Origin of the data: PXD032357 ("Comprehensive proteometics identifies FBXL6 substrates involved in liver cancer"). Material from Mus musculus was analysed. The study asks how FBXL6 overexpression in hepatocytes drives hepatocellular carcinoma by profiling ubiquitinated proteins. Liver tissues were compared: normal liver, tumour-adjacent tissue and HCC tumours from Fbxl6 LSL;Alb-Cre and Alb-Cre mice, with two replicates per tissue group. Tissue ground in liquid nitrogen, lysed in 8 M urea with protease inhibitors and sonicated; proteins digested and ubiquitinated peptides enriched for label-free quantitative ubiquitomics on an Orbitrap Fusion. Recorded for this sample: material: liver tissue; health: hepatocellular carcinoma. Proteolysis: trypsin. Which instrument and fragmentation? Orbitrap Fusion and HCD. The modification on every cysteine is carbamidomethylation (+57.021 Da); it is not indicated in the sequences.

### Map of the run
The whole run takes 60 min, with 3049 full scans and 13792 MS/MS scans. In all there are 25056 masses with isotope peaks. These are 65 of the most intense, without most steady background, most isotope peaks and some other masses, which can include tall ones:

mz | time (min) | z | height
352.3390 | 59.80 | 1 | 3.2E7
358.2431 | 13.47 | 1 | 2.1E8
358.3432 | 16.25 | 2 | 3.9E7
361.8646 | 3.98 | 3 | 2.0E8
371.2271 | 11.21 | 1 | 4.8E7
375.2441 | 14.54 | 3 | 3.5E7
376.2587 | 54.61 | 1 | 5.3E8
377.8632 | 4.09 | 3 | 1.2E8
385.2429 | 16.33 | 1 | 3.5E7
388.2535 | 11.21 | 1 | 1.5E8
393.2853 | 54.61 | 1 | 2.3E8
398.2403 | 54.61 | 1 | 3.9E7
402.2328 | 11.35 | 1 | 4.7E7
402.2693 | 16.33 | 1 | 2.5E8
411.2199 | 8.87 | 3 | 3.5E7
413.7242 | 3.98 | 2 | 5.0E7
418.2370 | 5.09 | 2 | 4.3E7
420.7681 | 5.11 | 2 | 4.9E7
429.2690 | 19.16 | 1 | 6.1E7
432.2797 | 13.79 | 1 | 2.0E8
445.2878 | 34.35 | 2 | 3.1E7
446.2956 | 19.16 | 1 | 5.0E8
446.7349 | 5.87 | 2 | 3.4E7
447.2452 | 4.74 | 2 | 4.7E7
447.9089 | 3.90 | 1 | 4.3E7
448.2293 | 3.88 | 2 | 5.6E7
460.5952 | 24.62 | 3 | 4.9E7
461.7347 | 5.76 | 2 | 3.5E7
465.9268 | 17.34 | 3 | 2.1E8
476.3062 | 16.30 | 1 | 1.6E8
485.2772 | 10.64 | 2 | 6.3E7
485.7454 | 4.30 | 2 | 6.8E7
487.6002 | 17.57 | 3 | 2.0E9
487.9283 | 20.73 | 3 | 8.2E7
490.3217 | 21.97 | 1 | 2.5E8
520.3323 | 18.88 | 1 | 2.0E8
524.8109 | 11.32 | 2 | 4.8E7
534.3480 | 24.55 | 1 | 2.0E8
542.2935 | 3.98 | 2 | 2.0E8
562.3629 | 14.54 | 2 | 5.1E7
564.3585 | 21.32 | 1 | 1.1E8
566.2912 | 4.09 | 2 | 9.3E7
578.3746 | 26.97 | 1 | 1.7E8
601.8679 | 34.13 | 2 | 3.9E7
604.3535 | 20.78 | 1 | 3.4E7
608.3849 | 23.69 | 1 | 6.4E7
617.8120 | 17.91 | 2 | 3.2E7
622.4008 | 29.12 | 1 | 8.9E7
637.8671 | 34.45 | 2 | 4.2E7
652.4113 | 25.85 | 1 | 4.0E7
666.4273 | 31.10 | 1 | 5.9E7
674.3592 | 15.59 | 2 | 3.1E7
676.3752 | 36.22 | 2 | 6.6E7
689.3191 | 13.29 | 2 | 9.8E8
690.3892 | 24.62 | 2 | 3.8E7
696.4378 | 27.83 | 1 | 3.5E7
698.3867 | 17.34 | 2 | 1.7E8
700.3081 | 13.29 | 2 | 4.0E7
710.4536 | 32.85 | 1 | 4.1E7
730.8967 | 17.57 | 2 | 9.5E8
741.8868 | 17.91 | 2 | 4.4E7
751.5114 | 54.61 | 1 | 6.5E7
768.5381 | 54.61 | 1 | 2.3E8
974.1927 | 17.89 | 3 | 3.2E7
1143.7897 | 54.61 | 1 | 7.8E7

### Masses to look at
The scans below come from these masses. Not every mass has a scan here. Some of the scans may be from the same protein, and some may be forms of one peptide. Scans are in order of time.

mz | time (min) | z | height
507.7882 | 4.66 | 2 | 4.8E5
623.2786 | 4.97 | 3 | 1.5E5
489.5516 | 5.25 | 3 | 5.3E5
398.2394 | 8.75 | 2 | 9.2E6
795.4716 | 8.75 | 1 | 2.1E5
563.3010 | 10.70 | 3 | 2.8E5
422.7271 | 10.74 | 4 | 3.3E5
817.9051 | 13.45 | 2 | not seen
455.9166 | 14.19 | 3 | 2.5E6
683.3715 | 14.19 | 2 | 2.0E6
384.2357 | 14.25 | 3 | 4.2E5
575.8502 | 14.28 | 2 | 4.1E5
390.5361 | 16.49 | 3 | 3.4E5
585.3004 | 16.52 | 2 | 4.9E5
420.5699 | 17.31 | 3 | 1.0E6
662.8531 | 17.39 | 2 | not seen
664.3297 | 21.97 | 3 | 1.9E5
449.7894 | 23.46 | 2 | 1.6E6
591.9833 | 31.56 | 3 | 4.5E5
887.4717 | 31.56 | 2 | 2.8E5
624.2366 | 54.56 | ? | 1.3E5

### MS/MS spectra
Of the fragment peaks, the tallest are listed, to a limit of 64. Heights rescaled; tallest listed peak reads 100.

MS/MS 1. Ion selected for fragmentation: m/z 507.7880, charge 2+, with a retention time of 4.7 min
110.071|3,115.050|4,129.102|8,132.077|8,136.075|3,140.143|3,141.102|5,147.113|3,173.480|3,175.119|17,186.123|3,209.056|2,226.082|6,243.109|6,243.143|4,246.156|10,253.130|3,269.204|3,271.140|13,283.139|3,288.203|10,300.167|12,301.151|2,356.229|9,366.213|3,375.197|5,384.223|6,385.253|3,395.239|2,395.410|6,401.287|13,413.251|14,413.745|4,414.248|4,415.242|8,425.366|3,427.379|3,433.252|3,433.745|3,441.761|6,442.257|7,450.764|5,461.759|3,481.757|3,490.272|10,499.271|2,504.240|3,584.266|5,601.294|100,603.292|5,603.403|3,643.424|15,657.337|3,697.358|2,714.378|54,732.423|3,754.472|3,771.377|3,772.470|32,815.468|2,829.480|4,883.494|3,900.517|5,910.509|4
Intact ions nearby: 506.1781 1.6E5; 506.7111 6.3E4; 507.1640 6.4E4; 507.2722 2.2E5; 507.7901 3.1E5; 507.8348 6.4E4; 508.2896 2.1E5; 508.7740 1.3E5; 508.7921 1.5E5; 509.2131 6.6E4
Peak annotations: 175.12 -> y1+ +R; 288.20 -> y2+ +L; 401.29 -> y3+ +I; 643.42 -> y4+ +K[GG]; 772.47 -> y5+ +E; 900.52 -> y6+ +Q; 450.76 -> y6++; 243.11 -> b2+ +NQ; 883.49 -> y6-NH3+; 441.76 -> y6-H2O++; 442.26 -> y6-NH3++; 226.08 -> b2-NH3+; 499.27 -> precursor-NH3++
Interpretation: NQEK[GG]ILR
Estimated confidence: 99%

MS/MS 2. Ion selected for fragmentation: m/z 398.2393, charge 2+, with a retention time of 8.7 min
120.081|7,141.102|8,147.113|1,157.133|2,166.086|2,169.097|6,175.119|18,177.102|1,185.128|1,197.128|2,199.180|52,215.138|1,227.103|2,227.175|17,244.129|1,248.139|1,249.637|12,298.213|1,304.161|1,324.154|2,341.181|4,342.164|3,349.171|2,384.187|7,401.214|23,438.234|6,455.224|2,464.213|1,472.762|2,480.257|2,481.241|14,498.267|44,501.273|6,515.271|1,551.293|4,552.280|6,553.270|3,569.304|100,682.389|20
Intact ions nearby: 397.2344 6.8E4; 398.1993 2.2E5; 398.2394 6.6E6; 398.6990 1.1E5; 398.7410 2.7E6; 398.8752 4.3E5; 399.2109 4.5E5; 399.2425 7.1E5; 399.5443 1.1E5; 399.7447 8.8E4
Peak annotations: 175.12 -> y1+ +R; 304.16 -> y2+ +E; 401.21 -> y3+ +P; 498.27 -> y4+ +P; 249.64 -> y4++; 569.30 -> y5+ +A; 682.39 -> y6+ +I; 227.18 -> b2+ +II; 298.21 -> b3+ +A; 384.19 -> y3-NH3+; 480.26 -> y4-H2O+; 481.24 -> y4-NH3+; 551.29 -> y5-H2O+; 552.28 -> y5-NH3+; 199.18 -> a2+; 141.10 -> int. AP-CO; 157.13 -> int. IA-CO; 169.10 -> int. AP; 185.13 -> int. IA; 227.10 -> int. PE; 324.15 -> int. PPE
Interpretation: IIAPPER
Estimated confidence: 99%

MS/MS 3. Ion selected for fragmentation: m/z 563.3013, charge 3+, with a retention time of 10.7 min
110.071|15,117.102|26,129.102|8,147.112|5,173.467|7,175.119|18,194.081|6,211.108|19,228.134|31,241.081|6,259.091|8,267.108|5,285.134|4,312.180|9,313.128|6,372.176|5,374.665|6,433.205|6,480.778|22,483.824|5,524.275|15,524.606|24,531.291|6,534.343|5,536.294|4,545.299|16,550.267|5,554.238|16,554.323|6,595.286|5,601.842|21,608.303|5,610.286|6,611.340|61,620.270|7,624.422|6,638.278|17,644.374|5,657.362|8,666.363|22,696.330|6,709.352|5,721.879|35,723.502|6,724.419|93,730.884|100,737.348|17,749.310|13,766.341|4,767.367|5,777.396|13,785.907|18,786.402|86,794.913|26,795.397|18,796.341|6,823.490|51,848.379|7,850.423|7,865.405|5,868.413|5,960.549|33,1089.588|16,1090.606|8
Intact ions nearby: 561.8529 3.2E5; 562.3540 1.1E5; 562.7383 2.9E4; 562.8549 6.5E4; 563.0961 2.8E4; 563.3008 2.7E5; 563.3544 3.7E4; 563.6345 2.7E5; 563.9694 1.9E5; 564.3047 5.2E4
Peak annotations: 175.12 -> y1+ +R; 312.18 -> y2+ +H; 611.34 -> y4+ +GK[GG]; 724.42 -> y5+ +I; 823.49 -> y6+ +V; 960.55 -> y7+ +H; 480.78 -> y7++; 1089.59 -> y8+ +E; 545.30 -> y8++; 601.84 -> y9++ +I; 666.36 -> y10++ +E; 730.88 -> y11++ +E; 794.91 -> y12++ +Q; 228.13 -> b2+ +VQ; 865.41 -> b7+; 433.21 -> b7++; 536.29 -> y8-H2O++; 657.36 -> y10-H2O++; 721.88 -> y11-H2O++; 785.91 -> y12-H2O++; 786.40 -> y12-NH3++; 211.11 -> b2-NH3+; 848.38 -> b7-NH3+; 241.08 -> int. EE-H2O; 259.09 -> int. EE; 267.11 -> int. EH; 372.18 -> int. EEI; 110.07 -> imm H
Interpretation: VQEEIEHVIGK[GG]HR
Estimated confidence: 99%

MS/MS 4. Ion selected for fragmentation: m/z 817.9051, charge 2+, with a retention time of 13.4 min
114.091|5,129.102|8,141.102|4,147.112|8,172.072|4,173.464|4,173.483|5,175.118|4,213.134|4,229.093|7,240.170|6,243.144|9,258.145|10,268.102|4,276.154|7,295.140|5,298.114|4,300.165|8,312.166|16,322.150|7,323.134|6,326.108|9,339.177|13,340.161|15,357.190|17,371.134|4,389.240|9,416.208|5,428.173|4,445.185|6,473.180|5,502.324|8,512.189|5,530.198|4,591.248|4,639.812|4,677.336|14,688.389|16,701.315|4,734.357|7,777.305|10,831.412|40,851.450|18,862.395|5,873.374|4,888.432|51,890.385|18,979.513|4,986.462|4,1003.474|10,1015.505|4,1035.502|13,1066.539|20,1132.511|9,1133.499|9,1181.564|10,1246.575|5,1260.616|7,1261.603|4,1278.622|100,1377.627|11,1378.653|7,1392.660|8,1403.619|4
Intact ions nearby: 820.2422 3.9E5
Peak annotations: 147.11 -> y1+ +K; 276.15 -> y2+ +E; 389.24 -> y3+ +I; 502.32 -> y4+ +L; 688.39 -> y6+ +GE; 851.45 -> y7+ +Y; 979.51 -> y8+ +Q; 1066.54 -> y9+ +S; 1181.56 -> y10+ +D; 1278.62 -> y11+ +P; 639.81 -> y11++; 1392.66 -> y12+ +N; 357.19 -> b2+ +K[GG]N; 1133.50 -> b9+; 1246.58 -> b10+ +L; 129.10 -> y1-H2O+; 258.15 -> y2-H2O+; 1260.62 -> y11-H2O+; 1261.60 -> y11-NH3+; 339.18 -> b2-H2O+; 340.16 -> b2-NH3+
Interpretation: K[GG]NPDSQYGELIEK
Estimated confidence: 99%

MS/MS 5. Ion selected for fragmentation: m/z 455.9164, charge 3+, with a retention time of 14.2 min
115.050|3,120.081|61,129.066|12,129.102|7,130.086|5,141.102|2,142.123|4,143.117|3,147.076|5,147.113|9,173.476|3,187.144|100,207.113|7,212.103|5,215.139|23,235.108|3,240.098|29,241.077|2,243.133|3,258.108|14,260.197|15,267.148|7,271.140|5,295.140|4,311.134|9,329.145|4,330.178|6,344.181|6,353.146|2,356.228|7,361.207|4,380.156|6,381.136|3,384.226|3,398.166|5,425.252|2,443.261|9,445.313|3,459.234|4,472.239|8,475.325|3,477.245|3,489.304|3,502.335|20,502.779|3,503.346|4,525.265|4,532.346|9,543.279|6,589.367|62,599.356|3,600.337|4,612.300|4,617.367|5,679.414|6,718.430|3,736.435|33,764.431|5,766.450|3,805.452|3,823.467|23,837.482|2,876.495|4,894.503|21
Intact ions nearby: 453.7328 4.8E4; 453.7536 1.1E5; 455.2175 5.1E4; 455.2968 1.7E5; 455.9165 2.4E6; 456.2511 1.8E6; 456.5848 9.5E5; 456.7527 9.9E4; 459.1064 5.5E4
Peak annotations: 147.11 -> y1+ +K; 260.20 -> y2+ +L; 502.34 -> y3+ +K[GG]; 589.37 -> y4+ +S; 736.44 -> y5+ +F; 823.47 -> y6+ +S; 894.50 -> y7+ +A; 215.14 -> b2+ +TI; 344.18 -> b3+ +E; 472.24 -> b4+ +Q; 543.28 -> b5+ +A; 129.10 -> y1-H2O+; 130.09 -> y1-NH3+; 718.43 -> y5-H2O+; 805.45 -> y6-H2O+; 876.50 -> y7-H2O+; 502.78 -> y8-H2O++; 525.27 -> b5-H2O+; 612.30 -> b6-H2O+; 187.14 -> a2+; 207.11 -> int. SF-CO; 235.11 -> int. SF; 240.10 -> int. EQ-H2O; 243.13 -> int. IE; 258.11 -> int. EQ; 311.13 -> int. EQA-H2O; 329.15 -> int. EQA; 330.18 -> int. SK[GG]; 356.23 -> int. K[GG]L; 425.25 -> int. SK[GG]L-H2O; 443.26 -> int. SK[GG]L; 459.23 -> int. FSK[GG]-H2O; 477.25 -> int. FSK[GG]; 120.08 -> imm F
Interpretation: TIEQASFSK[GG]LK
Estimated confidence: 99%

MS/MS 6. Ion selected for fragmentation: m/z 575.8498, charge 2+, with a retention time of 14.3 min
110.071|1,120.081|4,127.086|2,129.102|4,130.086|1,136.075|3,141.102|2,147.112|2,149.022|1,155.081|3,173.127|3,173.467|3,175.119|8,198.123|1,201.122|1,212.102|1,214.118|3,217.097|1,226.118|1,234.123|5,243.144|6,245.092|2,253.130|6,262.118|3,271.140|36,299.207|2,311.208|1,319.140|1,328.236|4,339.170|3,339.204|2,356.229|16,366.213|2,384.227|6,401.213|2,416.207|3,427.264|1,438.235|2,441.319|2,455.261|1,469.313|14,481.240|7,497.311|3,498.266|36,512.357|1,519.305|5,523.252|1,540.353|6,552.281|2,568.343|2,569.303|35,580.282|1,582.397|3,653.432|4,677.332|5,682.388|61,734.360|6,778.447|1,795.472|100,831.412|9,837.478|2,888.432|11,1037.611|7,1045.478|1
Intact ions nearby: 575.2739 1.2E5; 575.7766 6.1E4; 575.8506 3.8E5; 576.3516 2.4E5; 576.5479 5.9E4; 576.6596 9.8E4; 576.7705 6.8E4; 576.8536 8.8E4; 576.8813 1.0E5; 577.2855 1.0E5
Relative to scan 2, this peptide measures about 355.22 Da heavier. The peaks in common include that scan's y1+, y3+, y4+, y5+ and y6+. Shifted by that mass: scan 2's b2+ to 582.40 (b4+ here), b3+ to 653.43 (b5+ here).
Peak annotations: 175.12 -> y1+ +R; 401.21 -> y3+ +PE; 498.27 -> y4+ +P; 569.30 -> y5+ +A; 682.39 -> y6+ +I; 795.47 -> y7+ +I; 1037.61 -> y8+ +K[GG]; 519.31 -> y8++; 356.23 -> b2+ +IK[GG]; 469.31 -> b3+ +I; 582.40 -> b4+ +I; 653.43 -> b5+ +A; 481.24 -> y4-NH3+; 552.28 -> y5-NH3+; 778.45 -> y7-NH3+; 339.20 -> b2-NH3+; 328.24 -> a2+; 441.32 -> a3+; 540.35 -> int. K[GG]IIA
Interpretation: IK[GG]IIAPPER
Estimated confidence: 99%

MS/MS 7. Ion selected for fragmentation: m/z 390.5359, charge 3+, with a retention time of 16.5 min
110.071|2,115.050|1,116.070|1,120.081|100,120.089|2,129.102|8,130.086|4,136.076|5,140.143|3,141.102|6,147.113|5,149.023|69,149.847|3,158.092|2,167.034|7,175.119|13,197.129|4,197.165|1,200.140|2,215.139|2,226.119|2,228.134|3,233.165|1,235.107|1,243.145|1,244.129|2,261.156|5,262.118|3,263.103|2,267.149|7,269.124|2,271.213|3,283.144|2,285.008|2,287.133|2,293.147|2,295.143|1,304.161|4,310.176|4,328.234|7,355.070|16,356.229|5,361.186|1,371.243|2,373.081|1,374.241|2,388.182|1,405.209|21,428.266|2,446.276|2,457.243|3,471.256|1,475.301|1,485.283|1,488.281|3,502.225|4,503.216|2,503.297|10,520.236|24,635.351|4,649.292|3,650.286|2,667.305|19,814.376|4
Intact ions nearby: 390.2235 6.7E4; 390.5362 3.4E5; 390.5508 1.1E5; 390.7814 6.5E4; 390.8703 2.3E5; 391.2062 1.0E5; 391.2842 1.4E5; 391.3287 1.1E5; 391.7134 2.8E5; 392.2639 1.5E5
Peak annotations: 175.12 -> y1+ +R; 304.16 -> y2+ +E; 405.21 -> y3+ +T; 520.24 -> y4+ +D; 667.31 -> y5+ +F; 814.38 -> y6+ +F; 356.23 -> b2+ +K[GG]L; 503.30 -> b3+ +F; 158.09 -> y1-NH3+; 287.13 -> y2-NH3+; 388.18 -> y3-NH3+; 502.23 -> y4-H2O+; 649.29 -> y5-H2O+; 485.28 -> b3-H2O+; 243.15 -> b3-H2O++; 328.23 -> a2+; 475.30 -> a3+; 235.11 -> int. FD-CO; 263.10 -> int. FD; 267.15 -> int. FF-CO; 295.14 -> int. FF; 120.08 -> imm F
Interpretation: K[GG]LFFDTER
Estimated confidence: 99%

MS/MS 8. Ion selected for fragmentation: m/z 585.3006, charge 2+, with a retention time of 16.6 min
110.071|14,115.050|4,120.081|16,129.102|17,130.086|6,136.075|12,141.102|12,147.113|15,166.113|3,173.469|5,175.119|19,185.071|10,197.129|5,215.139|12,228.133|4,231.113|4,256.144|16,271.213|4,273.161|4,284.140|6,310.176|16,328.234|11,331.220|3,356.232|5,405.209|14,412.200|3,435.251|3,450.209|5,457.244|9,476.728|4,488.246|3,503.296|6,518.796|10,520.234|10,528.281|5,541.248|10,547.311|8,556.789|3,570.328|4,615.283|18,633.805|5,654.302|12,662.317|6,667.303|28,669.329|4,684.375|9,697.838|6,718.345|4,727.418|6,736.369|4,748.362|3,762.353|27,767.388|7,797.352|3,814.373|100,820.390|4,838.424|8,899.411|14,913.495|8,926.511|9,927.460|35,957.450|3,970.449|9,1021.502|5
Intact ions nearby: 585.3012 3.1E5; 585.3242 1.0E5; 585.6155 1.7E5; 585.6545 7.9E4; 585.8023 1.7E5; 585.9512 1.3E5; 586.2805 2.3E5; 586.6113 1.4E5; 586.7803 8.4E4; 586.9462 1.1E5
The same neutral mass as scan 7, at another charge and at about the same time. Shared peaks include scan 7's b2+, b3+, y1+, y3+, y4+, y5+ and y6+.
Peak annotations: 175.12 -> y1+ +R; 405.21 -> y3+ +TE; 520.23 -> y4+ +D; 667.30 -> y5+ +F; 814.37 -> y6+ +F; 927.46 -> y7+ +L; 356.23 -> b2+ +K[GG]L; 503.30 -> b3+ +F; 797.35 -> y6-NH3+; 748.36 -> b5-NH3+; 328.23 -> a2+; 120.08 -> imm F
Interpretation: K[GG]LFFDTER
Estimated confidence: 99%

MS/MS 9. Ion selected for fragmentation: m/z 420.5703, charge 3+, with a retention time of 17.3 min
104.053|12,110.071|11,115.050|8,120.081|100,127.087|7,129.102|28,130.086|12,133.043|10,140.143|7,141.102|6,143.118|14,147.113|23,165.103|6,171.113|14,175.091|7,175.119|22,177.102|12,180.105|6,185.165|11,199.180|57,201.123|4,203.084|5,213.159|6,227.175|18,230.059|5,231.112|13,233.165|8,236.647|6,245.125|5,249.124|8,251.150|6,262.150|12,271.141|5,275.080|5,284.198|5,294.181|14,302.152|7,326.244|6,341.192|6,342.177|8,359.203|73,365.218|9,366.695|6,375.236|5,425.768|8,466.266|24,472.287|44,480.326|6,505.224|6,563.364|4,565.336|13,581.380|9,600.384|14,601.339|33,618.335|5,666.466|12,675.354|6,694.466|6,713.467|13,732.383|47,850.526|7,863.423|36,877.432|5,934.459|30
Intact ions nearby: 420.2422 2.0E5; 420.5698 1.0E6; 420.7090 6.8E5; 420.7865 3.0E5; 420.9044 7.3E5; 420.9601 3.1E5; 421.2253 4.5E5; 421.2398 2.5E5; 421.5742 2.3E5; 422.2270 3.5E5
Peak annotations: 175.12 -> y1+ +R; 262.15 -> y2+ +S; 359.20 -> y3+ +P; 180.11 -> y3++; 601.34 -> y4+ +K[GG]; 732.38 -> y5+ +M; 366.70 -> y5++; 863.42 -> y6+ +M; 934.46 -> y7+ +A; 227.18 -> b2+ +LI; 326.24 -> b3+ +V; 245.13 -> y2-NH3+; 341.19 -> y3-H2O+; 342.18 -> y3-NH3+; 199.18 -> a2+; 284.20 -> int. IVA; 302.15 -> int. VAM; 505.22 -> int. MMK[GG]; 104.05 -> imm M
Interpretation: LIVAMMK[GG]PSR
Estimated confidence: 99%

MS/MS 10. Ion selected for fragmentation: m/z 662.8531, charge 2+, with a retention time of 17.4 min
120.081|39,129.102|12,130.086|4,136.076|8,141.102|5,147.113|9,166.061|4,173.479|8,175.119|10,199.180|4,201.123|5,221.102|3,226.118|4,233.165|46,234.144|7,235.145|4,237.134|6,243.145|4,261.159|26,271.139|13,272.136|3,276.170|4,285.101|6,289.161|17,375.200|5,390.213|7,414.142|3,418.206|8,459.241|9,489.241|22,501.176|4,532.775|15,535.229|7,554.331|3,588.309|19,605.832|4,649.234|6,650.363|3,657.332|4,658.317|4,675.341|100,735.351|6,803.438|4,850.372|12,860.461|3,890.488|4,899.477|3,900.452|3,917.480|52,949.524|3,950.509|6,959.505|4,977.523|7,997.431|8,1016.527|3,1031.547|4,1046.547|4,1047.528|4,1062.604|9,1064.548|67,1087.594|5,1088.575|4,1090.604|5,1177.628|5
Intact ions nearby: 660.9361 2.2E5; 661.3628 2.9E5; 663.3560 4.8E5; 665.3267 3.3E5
Peak annotations: 175.12 -> y1+ +R; 289.16 -> y2+ +N; 418.21 -> y3+ +E; 489.24 -> y4+ +A; 588.31 -> y5+ +V; 675.34 -> y6+ +S; 917.48 -> y7+ +K[GG]; 459.24 -> y7++; 1064.55 -> y8+ +F; 532.78 -> y8++; 1177.63 -> y9+ +L; 261.16 -> b2+ +FL; 650.36 -> b4+ +FK[GG]; 272.14 -> y2-NH3+; 657.33 -> y6-H2O+; 658.32 -> y6-NH3+; 900.45 -> y7-NH3+; 1047.53 -> y8-NH3+; 390.21 -> b3-H2O+; 233.17 -> a2+; 120.08 -> imm F
Interpretation: FLFK[GG]SVAENR
Estimated confidence: 99%

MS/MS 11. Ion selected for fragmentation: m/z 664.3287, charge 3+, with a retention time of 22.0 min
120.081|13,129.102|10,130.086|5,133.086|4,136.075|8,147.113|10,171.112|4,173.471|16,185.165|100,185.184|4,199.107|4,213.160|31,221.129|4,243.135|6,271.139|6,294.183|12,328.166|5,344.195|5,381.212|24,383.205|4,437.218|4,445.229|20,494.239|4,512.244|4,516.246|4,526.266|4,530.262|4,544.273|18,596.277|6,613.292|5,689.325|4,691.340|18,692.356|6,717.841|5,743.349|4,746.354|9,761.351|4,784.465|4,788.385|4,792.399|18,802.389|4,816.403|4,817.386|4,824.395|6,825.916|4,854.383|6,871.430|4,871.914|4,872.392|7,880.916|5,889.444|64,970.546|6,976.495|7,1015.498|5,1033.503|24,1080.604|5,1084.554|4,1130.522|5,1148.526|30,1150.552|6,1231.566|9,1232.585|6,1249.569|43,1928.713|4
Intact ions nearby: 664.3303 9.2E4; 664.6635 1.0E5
Peak annotations: 147.11 -> y1+ +K; 294.18 -> y2+ +F; 381.21 -> y3+ +S; 544.27 -> y4+ +Y; 691.34 -> y5+ +F; 792.40 -> y6+ +T; 889.44 -> y7+ +P; 445.23 -> y7++; 976.50 -> y8+ +S; 1033.50 -> y9+ +G; 1148.53 -> y10+ +D; 1249.57 -> y11+ +T; 746.35 -> y12++ +K[GG]; 213.16 -> b2+ +VI; 1015.50 -> b9+; 129.10 -> y1-H2O+; 130.09 -> y1-NH3+; 526.27 -> y4-H2O+; 871.43 -> y7-H2O+; 1130.52 -> y10-H2O+; 1231.57 -> y11-H2O+; 788.39 -> y13-NH3++; 816.40 -> y14-H2O++; 880.92 -> y15-H2O++; 185.17 -> a2+; 171.11 -> int. PT-CO; 199.11 -> int. PT; 243.14 -> int. IE; 344.20 -> int. TK[GG]; 120.08 -> imm F; 136.08 -> imm Y
Interpretation: VIEGTK[GG]TDGSPTFYSFK
Estimated confidence: 99%

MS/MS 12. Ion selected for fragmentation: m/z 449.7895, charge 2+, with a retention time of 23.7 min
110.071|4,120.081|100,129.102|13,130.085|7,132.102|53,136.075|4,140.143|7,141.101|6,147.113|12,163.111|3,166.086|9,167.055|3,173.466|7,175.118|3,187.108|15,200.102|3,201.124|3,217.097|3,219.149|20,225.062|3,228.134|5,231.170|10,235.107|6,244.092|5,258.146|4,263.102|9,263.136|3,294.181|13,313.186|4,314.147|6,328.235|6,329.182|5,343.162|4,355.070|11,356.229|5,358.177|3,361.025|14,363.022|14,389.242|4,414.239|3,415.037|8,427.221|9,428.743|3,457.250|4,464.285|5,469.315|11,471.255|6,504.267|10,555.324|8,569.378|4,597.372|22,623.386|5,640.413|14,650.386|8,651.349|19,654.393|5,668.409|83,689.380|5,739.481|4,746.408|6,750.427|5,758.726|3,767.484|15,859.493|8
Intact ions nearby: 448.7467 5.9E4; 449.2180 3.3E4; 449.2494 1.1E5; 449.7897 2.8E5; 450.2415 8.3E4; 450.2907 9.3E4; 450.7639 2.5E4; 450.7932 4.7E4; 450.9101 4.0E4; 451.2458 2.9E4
Peak annotations: 132.10 -> y1+ +I; 231.17 -> y2+ +V; 356.23 -> b2+ +K[GG]L; 469.32 -> b3+ +L; 597.37 -> b5+ +GA; 668.41 -> b6+ +A; 767.48 -> b7+ +V; 328.24 -> a2+; 569.38 -> a5+; 640.41 -> a6+; 739.48 -> a7+; 200.10 -> int. GAA; 313.19 -> int. LGAA
Interpretation: K[GG]LLGAAVI
Estimated confidence: 98%

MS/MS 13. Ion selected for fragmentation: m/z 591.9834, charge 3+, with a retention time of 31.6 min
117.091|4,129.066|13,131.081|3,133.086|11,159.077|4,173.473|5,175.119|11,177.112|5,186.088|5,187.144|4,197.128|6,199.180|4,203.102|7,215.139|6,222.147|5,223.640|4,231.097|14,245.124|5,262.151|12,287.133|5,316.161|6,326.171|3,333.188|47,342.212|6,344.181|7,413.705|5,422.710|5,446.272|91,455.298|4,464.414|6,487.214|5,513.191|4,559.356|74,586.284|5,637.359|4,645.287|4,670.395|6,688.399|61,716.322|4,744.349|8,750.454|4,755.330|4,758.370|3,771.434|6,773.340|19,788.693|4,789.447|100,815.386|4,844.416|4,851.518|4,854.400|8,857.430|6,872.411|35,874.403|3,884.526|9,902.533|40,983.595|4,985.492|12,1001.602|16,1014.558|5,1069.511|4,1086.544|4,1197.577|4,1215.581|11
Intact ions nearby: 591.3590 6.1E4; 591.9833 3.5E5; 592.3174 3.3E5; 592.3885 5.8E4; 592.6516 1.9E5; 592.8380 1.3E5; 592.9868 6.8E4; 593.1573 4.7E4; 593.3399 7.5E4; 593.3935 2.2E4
Peak annotations: 175.12 -> y1+ +R; 262.15 -> y2+ +S; 333.19 -> y3+ +A; 446.27 -> y4+ +I; 223.64 -> y4++; 559.36 -> y5+ +I; 688.40 -> y6+ +E; 789.45 -> y7+ +T; 902.53 -> y8+ +L; 1001.60 -> y9+ +V; 129.07 -> b2+ +GA; 186.09 -> b3+ +G; 287.13 -> b4+ +T; 773.34 -> b7+ +DEK[GG]; 872.41 -> b8+ +V; 985.49 -> b9+ +L; 1086.54 -> b10+ +T; 1215.58 -> b11+ +E; 245.12 -> y2-NH3+; 316.16 -> y3-NH3+; 771.43 -> y7-H2O+; 884.53 -> y8-H2O+; 983.60 -> y9-H2O+; 513.19 -> b6-H2O+; 755.33 -> b7-H2O+; 854.40 -> b8-H2O+; 1069.51 -> b10-NH3+; 1197.58 -> b11-H2O+; 844.42 -> a8+; 131.08 -> int. GT-CO; 159.08 -> int. GT; 187.14 -> int. LT-CO; 197.13 -> int. LT-H2O; 203.10 -> int. TE-CO; 215.14 -> int. LT; 231.10 -> int. TE; 326.17 -> int. LTE-H2O; 342.21 -> int. K[GG]V; 344.18 -> int. LTE; 455.30 -> int. K[GG]VL; 487.21 -> int. DEK[GG]; 586.28 -> int. DEK[GG]V
Interpretation: GAGTDEK[GG]VLTEIIASR
Estimated confidence: 99%

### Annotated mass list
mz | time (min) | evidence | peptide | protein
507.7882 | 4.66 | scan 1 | NQEK[GG]ILR | Tmt1a
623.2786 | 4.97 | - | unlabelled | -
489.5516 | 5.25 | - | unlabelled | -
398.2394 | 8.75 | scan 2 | IIAPPER | Actg1 (or a close relative)
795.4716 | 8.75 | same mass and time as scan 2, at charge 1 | IIAPPER | Actg1 (or a close relative)
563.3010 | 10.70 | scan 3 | VQEEIEHVIGK[GG]HR | Cyp2c37 (or a close relative)
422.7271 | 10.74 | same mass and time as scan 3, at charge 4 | VQEEIEHVIGK[GG]HR | Cyp2c37 (or a close relative)
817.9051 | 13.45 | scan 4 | K[GG]NPDSQYGELIEK | Cmpk1
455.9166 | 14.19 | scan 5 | TIEQASFSK[GG]LK | Tmt1a
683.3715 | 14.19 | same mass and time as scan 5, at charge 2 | TIEQASFSK[GG]LK | Tmt1a
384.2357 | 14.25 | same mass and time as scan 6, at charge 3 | IK[GG]IIAPPER | Actg1 (or a close relative)
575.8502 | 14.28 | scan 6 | IK[GG]IIAPPER | Actg1 (or a close relative)
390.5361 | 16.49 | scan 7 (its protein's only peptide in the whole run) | K[GG]LFFDTER | Urah (rests on one peptide)
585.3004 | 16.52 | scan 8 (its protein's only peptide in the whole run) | K[GG]LFFDTER | Urah (rests on one peptide)
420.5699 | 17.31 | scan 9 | LIVAMMK[GG]PSR | Anxa5
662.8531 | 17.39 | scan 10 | FLFK[GG]SVAENR | Tmt1a
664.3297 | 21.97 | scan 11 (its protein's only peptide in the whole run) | VIEGTK[GG]TDGSPTFYSFK | Kng1 (rests on one peptide)
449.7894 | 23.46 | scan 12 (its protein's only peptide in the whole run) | K[GG]LLGAAVI | Tmem176a (rests on one peptide)
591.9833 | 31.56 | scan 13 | GAGTDEK[GG]VLTEIIASR | Anxa5
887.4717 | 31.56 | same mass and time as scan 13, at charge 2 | GAGTDEK[GG]VLTEIIASR | Anxa5
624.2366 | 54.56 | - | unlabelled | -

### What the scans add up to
- Scans 1, 5 and 10: 3 peptides of UbiE1 (Tmt1a, Q1XG79). These scans cover residues 106-115, 152-158 and 211-221 of its 246 residues.
- Scans 2 and 6: 2 peptides of Actin, cytoplasmic 2 (Actg1, P63260). These scans cover residues 327-335 of its 375 residues. Each could also come from a close relative.
- Scans 9 and 13: 2 peptides of Annexin A5 (Anxa5, P48036). These scans cover residues 78-87 and 100-115 of its 319 residues.